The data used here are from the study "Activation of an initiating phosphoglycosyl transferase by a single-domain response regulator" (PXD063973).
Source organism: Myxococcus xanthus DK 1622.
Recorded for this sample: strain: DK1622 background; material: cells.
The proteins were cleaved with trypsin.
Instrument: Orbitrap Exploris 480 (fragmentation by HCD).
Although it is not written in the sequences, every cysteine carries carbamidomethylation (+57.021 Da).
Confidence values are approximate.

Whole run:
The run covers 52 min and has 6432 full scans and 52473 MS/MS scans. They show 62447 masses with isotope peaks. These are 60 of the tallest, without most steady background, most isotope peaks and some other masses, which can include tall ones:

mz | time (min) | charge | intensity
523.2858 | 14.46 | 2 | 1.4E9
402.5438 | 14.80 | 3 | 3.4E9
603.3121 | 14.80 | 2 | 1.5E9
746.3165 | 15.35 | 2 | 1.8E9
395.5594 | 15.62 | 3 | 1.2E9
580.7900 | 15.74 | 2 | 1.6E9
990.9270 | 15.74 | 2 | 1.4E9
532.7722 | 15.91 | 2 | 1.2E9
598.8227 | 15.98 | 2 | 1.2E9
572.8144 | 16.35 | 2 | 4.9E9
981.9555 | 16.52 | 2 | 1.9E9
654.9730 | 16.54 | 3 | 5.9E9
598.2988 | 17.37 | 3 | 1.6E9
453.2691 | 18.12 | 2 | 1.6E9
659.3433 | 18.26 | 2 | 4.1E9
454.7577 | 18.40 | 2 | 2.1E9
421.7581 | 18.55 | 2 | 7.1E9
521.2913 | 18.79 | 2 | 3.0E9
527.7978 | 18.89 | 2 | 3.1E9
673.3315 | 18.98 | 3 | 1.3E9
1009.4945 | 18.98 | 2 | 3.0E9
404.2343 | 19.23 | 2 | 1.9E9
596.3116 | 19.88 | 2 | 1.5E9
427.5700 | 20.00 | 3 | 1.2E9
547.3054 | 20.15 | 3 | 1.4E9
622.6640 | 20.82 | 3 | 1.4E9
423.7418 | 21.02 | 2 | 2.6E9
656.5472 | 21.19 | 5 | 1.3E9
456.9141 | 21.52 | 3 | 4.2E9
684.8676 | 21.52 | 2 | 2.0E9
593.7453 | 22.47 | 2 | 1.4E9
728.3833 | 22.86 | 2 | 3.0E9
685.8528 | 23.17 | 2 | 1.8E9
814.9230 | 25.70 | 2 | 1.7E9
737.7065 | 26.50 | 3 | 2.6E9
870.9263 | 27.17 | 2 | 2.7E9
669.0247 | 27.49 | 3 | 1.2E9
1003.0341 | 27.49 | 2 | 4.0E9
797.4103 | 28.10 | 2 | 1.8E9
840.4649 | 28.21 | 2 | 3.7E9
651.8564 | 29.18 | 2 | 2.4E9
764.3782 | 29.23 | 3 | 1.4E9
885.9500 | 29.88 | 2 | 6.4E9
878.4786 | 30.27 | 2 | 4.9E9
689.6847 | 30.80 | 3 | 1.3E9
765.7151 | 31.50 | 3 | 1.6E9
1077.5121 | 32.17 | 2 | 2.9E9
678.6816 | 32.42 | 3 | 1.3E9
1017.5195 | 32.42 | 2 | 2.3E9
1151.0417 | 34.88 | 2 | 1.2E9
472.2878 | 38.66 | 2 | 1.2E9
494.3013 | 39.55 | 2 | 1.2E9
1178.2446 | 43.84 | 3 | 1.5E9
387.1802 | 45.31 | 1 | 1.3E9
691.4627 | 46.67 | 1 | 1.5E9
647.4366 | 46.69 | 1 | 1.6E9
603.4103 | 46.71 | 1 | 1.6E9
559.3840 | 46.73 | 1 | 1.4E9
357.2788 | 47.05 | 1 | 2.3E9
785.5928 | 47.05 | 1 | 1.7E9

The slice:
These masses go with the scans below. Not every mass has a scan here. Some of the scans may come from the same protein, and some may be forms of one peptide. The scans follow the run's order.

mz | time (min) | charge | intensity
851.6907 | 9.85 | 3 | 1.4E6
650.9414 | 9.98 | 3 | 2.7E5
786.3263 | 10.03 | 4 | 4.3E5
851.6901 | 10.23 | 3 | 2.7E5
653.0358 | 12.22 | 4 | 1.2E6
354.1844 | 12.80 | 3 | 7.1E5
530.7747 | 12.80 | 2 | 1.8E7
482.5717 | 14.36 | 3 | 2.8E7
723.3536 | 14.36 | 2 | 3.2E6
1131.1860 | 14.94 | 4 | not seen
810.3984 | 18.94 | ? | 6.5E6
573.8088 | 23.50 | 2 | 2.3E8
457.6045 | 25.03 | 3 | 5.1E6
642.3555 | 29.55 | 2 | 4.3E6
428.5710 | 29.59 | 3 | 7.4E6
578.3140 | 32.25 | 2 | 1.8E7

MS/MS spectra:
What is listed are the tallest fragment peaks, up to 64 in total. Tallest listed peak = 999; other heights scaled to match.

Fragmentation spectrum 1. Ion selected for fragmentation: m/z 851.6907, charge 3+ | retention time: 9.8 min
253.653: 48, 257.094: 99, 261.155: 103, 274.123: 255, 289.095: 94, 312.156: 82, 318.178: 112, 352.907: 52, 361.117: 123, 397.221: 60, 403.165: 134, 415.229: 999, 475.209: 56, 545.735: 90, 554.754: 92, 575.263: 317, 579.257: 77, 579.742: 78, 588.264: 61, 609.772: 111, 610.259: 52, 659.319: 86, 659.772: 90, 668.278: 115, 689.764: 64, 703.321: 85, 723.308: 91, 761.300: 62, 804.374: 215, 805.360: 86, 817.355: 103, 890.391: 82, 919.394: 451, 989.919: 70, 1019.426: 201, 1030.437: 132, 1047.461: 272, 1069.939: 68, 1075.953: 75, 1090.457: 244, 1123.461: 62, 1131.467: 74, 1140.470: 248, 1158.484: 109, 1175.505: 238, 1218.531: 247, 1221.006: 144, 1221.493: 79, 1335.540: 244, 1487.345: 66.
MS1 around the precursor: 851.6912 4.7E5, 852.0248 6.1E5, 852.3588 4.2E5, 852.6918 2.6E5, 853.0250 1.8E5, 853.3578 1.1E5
Possible peptides:
  ICEAGKCAEAQCQQDTQCPGGGK (99%)
Protein: OmpA family protein (MXAN_5152, Q1D218)
Annotated peaks:
261.155 → y3+
274.123 → b2+
289.095 → int(QC)
318.178 → y4+
361.117 → int(CEA)
403.165 → b3+
415.229 → y5+
545.735 → b10++
575.263 → y6+
579.257 → y11-H2O++
579.742 → y11-NH3++
588.264 → y11++
609.772 → b11++
659.319 → b6+
659.772 → y12-NH3++
668.278 → y12++
703.321 → y7+
723.308 → y13-H2O++
804.374 → y8+
890.391 → b8+
919.394 → y9+
989.919 → b17++
1019.426 → b9+
1030.437 → y10-NH3+
1047.461 → y10+
1069.939 → b18++
1075.953 → y20++
1090.457 → b10+
1131.467 → y21-H2O++
1140.470 → y21++
1158.484 → y11-NH3+
1175.505 → y11+
1218.531 → b11+
1335.540 → y12+

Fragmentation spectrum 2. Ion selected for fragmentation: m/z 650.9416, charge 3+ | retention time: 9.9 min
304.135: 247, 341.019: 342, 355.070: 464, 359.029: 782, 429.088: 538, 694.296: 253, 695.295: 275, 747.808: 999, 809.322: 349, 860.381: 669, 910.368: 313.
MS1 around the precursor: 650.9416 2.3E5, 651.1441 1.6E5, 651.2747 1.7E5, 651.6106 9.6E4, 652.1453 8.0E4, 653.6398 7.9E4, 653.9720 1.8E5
Possible peptides:
  CAPKPPECTTDSACGSGR (90%)
Protein: OmpA family protein (MXAN_5152, Q1D218)
Annotated peaks:
304.135 → y6++
694.296 → y7+
747.808 → y14++
809.322 → y8+
860.381 → y16++
910.368 → y9+

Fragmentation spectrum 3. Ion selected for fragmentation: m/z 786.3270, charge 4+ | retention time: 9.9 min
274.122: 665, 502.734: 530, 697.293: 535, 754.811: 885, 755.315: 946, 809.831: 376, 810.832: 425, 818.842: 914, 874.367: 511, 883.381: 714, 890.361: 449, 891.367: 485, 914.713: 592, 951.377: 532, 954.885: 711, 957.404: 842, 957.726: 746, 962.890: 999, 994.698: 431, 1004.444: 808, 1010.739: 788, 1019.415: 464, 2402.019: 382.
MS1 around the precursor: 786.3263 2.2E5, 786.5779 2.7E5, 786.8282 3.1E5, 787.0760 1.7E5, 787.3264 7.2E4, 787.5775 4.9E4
Against scan 1, this peptide measures about 589.23 Da heavier. Shared peaks include that scan's b2+ and b9+. Shifted by that mass, divided by the ion's charge: that scan's y5+ to 1004.444 (y10+ here), y12++ to 962.890 (y17++ here).
Possible peptides:
  ICEAGKCAEAQCQQDTQCPGGGKCESGR (90%)
Protein: OmpA family protein (MXAN_5152, Q1D218)
Annotated peaks:
274.122 → b2+
502.734 → y10++
697.293 → y13++
754.811 → y14++
755.315 → y14++ M+1
809.831 → y15-H2O++
818.842 → y15++
874.367 → y16-NH3++
890.361 → y24+++
962.890 → y17++
1004.444 → y10+
1019.415 → b9+

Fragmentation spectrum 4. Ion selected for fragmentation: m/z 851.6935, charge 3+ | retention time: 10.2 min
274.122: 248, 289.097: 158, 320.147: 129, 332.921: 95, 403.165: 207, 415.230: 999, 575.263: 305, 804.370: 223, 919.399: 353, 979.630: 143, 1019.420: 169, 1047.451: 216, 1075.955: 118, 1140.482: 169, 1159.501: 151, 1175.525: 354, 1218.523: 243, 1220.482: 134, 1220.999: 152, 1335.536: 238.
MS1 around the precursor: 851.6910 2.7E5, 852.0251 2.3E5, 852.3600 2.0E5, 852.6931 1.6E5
The same precursor as scan 1 and at about the same time. Shared peaks include scan 1's y6+, y8+, y9+, y10+, y11+, y12+, y20++ and y21++.
Possible peptides:
  ICEAGKCAEAQCQQDTQCPGGGK (99%)
Protein: OmpA family protein (MXAN_5152, Q1D218)
Annotated peaks:
274.122 → b2+
289.097 → int(QC)
403.165 → b3+
415.230 → y5+
575.263 → y6+
804.370 → y8+
919.399 → y9+
1019.420 → b9+
1047.451 → y10+
1075.955 → y20++
1140.482 → y21++
1175.525 → y11+
1218.523 → b11+
1220.482 → y22++
1335.536 → y12+

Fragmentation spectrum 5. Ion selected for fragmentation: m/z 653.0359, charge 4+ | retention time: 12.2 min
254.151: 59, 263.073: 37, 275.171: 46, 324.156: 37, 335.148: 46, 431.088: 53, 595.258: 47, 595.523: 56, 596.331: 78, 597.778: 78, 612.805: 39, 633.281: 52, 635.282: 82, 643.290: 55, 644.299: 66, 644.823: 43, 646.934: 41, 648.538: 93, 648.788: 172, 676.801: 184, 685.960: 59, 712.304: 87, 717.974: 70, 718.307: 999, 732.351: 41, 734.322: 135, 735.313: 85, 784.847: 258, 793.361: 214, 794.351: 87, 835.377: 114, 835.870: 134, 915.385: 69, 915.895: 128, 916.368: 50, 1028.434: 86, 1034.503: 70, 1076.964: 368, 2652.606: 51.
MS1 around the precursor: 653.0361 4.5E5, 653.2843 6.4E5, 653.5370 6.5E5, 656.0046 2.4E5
Possible peptides:
  CAPKPPECTTDSACGSGRICEAGK (99%)
Protein: OmpA family protein (MXAN_5152, Q1D218)
Annotated peaks:
275.171 → y3+
324.156 → int(PPE)
597.778 → y11++
633.281 → y12++
648.538 → p-H2O++++
648.788 → p-NH3++++
676.801 → y13++
685.960 → y19+++
718.307 → y20+++
734.322 → y14++
784.847 → y15++
793.361 → y22+++
835.377 → y16++
915.385 → y17++
1028.434 → y19++
1034.503 → y10+
1076.964 → y20++

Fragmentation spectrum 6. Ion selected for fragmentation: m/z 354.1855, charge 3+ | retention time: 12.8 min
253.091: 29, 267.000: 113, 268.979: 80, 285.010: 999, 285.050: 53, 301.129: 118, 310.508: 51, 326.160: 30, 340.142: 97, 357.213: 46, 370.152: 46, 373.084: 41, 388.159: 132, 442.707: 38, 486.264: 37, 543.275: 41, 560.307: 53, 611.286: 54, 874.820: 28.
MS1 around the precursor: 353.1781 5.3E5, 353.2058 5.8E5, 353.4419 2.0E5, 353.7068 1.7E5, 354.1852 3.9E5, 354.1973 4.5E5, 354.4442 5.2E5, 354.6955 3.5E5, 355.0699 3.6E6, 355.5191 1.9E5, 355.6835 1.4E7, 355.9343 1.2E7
Possible peptides:
  HYSLGQEVK (90%)
Protein: Ribosomal protein S1 family protein (MXAN_3559, Q1D6H1)
Annotated peaks:
301.129 → b2+
357.213 → y3-H2O+
370.152 → b3-H2O+
388.159 → b3+
486.264 → y4-NH3+
543.275 → y5-NH3+
560.307 → y5+

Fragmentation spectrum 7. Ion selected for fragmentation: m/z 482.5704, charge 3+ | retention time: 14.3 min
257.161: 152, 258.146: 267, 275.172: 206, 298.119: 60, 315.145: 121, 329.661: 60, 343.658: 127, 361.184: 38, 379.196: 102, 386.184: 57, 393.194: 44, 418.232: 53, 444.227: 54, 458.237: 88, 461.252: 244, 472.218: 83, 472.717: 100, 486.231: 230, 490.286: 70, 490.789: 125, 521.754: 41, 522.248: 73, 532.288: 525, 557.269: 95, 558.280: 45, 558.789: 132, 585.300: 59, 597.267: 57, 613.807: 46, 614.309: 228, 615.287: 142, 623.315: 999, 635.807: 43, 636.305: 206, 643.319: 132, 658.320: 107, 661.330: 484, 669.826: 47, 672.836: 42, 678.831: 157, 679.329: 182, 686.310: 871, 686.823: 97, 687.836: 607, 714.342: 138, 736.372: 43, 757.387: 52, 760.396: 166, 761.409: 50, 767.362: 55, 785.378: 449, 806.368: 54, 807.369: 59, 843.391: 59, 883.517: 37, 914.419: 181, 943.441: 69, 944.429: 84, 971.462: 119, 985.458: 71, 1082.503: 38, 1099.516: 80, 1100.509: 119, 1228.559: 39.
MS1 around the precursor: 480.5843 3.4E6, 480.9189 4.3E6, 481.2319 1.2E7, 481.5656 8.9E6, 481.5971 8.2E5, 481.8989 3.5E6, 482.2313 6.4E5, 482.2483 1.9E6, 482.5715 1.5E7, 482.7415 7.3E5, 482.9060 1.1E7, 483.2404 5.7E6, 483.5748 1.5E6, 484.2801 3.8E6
Possible peptides:
  AEERAEVEAWQK (99%)
Protein: Ribosomal protein S1 family protein (MXAN_3559, Q1D6H1)
Annotated peaks:
257.161 → y2-H2O+
258.146 → y2-NH3+
275.172 → y2+
315.145 → int(WQ)
343.658 → b6++
386.184 → int(AWQ)
393.194 → b7++
444.227 → y3-NH3+
458.237 → a4+
461.252 → y3+
486.231 → b4+
532.288 → y4+
557.269 → b5+
558.789 → y9++
614.309 → y10-H2O++
623.315 → y10++
643.319 → y5-H2O+
658.320 → a6+
661.330 → y5+
678.831 → y11-H2O++
679.329 → y11-NH3++
686.310 → b6+
687.836 → y11++
757.387 → a7+
760.396 → y6+
767.362 → b7-H2O+
785.378 → b7+
914.419 → b8+
985.458 → b9+

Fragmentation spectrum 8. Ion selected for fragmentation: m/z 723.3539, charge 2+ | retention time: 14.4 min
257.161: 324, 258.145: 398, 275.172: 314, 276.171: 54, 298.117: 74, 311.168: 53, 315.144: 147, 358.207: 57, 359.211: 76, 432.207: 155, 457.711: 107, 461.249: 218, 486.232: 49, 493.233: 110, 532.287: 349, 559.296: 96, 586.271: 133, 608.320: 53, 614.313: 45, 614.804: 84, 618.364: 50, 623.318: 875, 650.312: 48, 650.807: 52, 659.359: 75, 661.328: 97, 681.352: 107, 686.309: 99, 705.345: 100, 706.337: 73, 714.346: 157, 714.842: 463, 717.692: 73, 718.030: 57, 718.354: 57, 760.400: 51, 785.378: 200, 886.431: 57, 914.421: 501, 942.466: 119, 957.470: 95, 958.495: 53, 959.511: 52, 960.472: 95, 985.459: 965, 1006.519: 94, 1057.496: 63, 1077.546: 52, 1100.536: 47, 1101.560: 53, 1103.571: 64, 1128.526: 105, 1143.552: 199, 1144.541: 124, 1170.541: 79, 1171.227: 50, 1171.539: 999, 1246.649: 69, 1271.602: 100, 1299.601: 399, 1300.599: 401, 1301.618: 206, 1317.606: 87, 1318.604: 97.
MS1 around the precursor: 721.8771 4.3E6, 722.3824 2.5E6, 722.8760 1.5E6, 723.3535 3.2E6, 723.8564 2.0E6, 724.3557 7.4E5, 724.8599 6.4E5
Same neutral mass as scan 7, at another charge and at about the same time. Recurring here: that scan's b8+, b9+, y2+, y3+, y4+, y5+, y6+ and y10++.
Possible peptides:
  AEERAEVEAWQK (99%)
Protein: Ribosomal protein S1 family protein (MXAN_3559, Q1D6H1)
Annotated peaks:
257.161 → y2-H2O+
258.145 → y2-NH3+
275.172 → y2+
315.144 → int(WQ)
457.711 → b8++
461.249 → y3+
486.232 → b4+
493.233 → b9++
532.287 → y4+
586.271 → b10++
614.313 → y10-H2O++
614.804 → y10-NH3++
623.318 → y10++
650.312 → b11++
661.328 → y5+
686.309 → b6+
714.346 → p-H2O++
714.842 → p-NH3++
760.400 → y6+
785.378 → b7+
886.431 → a8+
914.421 → b8+
942.466 → y8-H2O+
957.470 → a9+
960.472 → y8+
985.459 → b9+
1171.539 → b10+
1271.602 → a11+
1299.601 → b11+
1300.599 → b11+ M+1

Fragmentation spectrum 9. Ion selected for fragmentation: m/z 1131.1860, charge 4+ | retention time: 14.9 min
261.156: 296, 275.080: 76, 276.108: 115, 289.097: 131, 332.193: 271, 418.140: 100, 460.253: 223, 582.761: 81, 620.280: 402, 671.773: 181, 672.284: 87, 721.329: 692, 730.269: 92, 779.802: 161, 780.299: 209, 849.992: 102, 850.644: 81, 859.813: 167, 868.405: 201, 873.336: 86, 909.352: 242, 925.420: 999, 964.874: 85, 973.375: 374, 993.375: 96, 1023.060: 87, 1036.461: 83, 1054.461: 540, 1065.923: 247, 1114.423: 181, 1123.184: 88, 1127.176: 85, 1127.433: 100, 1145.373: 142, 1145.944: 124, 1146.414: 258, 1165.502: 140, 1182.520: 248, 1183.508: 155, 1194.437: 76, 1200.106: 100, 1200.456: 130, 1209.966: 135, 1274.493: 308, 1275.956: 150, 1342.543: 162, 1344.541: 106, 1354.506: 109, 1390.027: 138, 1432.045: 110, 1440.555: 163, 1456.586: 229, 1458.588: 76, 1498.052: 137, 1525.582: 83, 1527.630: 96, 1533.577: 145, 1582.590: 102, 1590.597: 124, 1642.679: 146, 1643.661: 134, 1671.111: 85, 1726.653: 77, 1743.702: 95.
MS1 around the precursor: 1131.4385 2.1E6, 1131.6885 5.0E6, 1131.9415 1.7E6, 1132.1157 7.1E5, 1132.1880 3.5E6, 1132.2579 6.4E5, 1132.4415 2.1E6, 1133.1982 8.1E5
Possible peptides:
  CNEDEHCAEKGEVCVQGQCQECATDANCQEGFTCQANK (99%)
Protein: OmpA family protein (MXAN_5152, Q1D218)
Annotated peaks:
261.156 → y2+
275.080 → b2+
289.097 → int(QC)
332.193 → y3+
418.140 → int(CQE)
460.253 → y4+
582.761 → y10-H2O++
620.280 → y5+
671.773 → y11++
721.329 → y6+
730.269 → b12++
779.802 → b13++
780.299 → b13++ M+1
849.992 → b21+++
859.813 → b14++
868.405 → y7+
909.352 → b15++
925.420 → y8+
964.874 → b16-NH3++
973.375 → b16++
993.375 → b17-NH3++
1036.461 → y9-H2O+
1054.461 → y9+
1065.923 → b18++
1145.373 → b9+
1145.944 → b19++
1165.502 → y10-NH3+
1182.520 → y10+
1209.966 → b20++
1274.493 → b21++
1342.543 → y11+
1354.506 → b22++
1390.027 → b23++
1432.045 → b24-NH3++
1440.555 → b24++
1456.586 → y12+
1498.052 → b25++
1527.630 → y13+
1533.577 → b26++
1590.597 → b27++
1642.679 → y14+
1726.653 → y15-NH3+
1743.702 → y15+

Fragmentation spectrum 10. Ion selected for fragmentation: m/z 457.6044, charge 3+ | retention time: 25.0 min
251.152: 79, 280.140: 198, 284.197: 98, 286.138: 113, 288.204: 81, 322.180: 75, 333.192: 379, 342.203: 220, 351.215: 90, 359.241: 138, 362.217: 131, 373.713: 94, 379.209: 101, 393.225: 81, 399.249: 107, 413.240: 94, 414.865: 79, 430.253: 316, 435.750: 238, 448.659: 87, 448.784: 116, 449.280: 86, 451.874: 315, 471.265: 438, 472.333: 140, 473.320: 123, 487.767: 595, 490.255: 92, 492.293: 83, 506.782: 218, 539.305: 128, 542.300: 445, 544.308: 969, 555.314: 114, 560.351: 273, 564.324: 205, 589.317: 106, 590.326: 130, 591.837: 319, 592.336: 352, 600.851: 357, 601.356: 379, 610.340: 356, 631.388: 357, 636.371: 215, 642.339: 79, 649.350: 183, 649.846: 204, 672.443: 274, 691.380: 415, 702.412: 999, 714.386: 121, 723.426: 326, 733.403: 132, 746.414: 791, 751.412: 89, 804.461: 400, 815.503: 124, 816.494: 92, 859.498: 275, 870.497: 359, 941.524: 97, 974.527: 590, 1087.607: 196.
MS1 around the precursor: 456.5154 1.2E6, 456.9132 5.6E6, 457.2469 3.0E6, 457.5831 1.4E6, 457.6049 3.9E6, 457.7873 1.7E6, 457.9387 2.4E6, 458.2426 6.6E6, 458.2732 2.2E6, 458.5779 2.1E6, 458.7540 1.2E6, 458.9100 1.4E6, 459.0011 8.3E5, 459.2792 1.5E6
Possible peptides:
  VAILDIDASGKIR (99%)
Protein: Ribosomal protein S1 family protein (MXAN_3559, Q1D6H1)
Annotated peaks:
284.197 → b3+
288.204 → y2+
342.203 → int(ILD)
373.713 → y7++
413.240 → int(AILD)
430.253 → y8++
473.320 → y4+
487.767 → y9++
544.308 → y10++
560.351 → y5+
592.336 → y11-NH3++
600.851 → y11++
601.356 → y11++ M+1
631.388 → y6+
636.371 → y12++
746.414 → y7+
859.498 → y8+
974.527 → y9+
1087.607 → y10+
Looks chimeric with: ADVAAHITGTVWK/3 at m/z 456.91, with b3+ 286.138, y2+ 333.192, y5+ 590.326, y6+ 691.380, y7+ 804.461, y8+ 941.524

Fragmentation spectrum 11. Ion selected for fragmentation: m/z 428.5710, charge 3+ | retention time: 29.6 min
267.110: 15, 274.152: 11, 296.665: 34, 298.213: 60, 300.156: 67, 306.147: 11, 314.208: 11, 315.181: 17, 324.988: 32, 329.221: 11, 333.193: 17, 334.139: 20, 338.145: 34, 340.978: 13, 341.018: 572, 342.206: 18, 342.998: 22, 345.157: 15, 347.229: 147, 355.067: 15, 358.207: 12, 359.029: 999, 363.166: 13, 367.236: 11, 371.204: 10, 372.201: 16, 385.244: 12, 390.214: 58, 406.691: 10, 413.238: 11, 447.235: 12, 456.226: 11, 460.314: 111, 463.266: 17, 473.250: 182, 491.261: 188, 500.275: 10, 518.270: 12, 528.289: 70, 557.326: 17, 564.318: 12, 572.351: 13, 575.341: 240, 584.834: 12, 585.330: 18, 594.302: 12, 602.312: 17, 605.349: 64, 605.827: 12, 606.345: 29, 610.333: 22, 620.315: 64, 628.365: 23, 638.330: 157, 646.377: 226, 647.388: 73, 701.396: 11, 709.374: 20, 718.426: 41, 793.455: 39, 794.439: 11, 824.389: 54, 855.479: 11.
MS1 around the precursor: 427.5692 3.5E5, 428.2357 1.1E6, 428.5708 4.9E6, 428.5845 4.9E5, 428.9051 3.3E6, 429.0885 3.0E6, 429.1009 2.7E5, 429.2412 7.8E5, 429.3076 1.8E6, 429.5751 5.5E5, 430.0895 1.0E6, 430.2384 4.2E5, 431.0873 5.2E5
Possible peptides:
  KGFGTFADLLSK (99%)
Protein: Ribosomal protein S1 family protein (MXAN_3559, Q1D6H1)
Annotated peaks:
300.156 → int(ADL)
306.147 → int(FGT)
314.208 → int(LLS)
315.181 → b3-H2O+
329.221 → y3-H2O+
333.193 → b3+
334.139 → int(FAD)
342.206 → int(DLL)
347.229 → y3+
363.166 → int(GFGT)
372.201 → b4-H2O+
390.214 → b4+
413.238 → int(ADLL)
460.314 → y4+
463.266 → a5+
473.250 → b5-H2O+
491.261 → b5+
557.326 → y5-H2O+
575.341 → y5+
610.333 → a6+
620.315 → b6-H2O+
628.365 → y6-H2O+
638.330 → b6+
646.377 → y6+
709.374 → b7+
793.455 → y7+
824.389 → b8+

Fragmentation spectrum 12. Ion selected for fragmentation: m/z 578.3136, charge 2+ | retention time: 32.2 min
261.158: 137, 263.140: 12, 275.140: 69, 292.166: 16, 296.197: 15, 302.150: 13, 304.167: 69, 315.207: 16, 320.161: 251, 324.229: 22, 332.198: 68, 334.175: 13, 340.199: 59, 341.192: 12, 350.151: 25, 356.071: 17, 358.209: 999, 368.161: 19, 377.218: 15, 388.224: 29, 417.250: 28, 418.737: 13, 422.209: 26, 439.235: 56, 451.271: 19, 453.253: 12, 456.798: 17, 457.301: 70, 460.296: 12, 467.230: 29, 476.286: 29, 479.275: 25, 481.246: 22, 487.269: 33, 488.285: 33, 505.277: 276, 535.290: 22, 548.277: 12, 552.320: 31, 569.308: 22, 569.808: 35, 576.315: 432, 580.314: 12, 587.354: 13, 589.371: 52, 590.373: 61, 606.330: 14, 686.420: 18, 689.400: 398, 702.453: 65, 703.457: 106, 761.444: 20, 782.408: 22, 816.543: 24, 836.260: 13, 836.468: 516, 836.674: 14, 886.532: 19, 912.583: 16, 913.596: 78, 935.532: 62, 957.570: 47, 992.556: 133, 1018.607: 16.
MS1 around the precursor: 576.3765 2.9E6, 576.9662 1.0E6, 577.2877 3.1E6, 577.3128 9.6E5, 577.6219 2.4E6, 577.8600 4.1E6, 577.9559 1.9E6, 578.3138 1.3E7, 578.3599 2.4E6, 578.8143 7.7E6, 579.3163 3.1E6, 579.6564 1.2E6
Possible peptides:
  YGVFLAFPGGK (99%)
Protein: Ribosomal protein S1 family protein (MXAN_3559, Q1D6H1)
Annotated peaks:
261.158 → y3+
292.166 → a3+
302.150 → b3-H2O+
304.167 → int(GVF)
320.161 → b3+
332.198 → int(FLA)
340.199 → y4-H2O+
358.209 → y4+
417.250 → int(GVFL)
418.737 → y8++
439.235 → a4+
467.230 → b4+
505.277 → y5+
552.320 → a5+
569.308 → p-H2O++
576.315 → y6+
580.314 → b5+
689.400 → y7+
836.468 → y8+
935.532 → y9+
992.556 → y10+

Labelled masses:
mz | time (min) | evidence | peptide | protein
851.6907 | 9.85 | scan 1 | ICEAGKCAEAQCQQDTQCPGGGK | OmpA family protein (Q1D218)
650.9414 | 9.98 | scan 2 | CAPKPPECTTDSACGSGR | OmpA family protein (Q1D218)
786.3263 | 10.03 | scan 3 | ICEAGKCAEAQCQQDTQCPGGGKCESGR | OmpA family protein (Q1D218)
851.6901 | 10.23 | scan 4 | ICEAGKCAEAQCQQDTQCPGGGK | OmpA family protein (Q1D218)
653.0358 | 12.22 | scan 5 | CAPKPPECTTDSACGSGRICEAGK | OmpA family protein (Q1D218)
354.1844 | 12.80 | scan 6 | HYSLGQEVK | Ribosomal protein S1 family protein (Q1D6H1)
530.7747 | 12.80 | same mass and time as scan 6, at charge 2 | HYSLGQEVK | Ribosomal protein S1 family protein (Q1D6H1)
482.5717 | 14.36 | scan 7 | AEERAEVEAWQK | Ribosomal protein S1 family protein (Q1D6H1)
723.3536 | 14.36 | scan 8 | AEERAEVEAWQK | Ribosomal protein S1 family protein (Q1D6H1)
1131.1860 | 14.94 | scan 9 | CNEDEHCAEKGEVCVQGQCQECATDANCQEGFTCQANK | OmpA family protein (Q1D218)
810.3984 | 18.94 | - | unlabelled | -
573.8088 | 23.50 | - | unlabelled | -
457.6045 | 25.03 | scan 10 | VAILDIDASGKIR | Ribosomal protein S1 family protein (Q1D6H1)
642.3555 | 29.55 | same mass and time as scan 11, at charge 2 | KGFGTFADLLSK | Ribosomal protein S1 family protein (Q1D6H1)
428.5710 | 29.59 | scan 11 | KGFGTFADLLSK | Ribosomal protein S1 family protein (Q1D6H1)
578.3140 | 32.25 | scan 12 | YGVFLAFPGGK | Ribosomal protein S1 family protein (Q1D6H1)

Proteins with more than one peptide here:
- Scans 1, 2, 3, 4, 5 and 9: 5 peptides of OmpA family protein (MXAN_5152, Q1D218). These scans cover residues 27-110 of its 249 residues.
- Scans 6, 7, 8, 10, 11 and 12: 5 peptides of Ribosomal protein S1 family protein (MXAN_3559, Q1D6H1). These scans cover residues 454-464, 483-504, 513-524 and 534-545 of its 548 residues.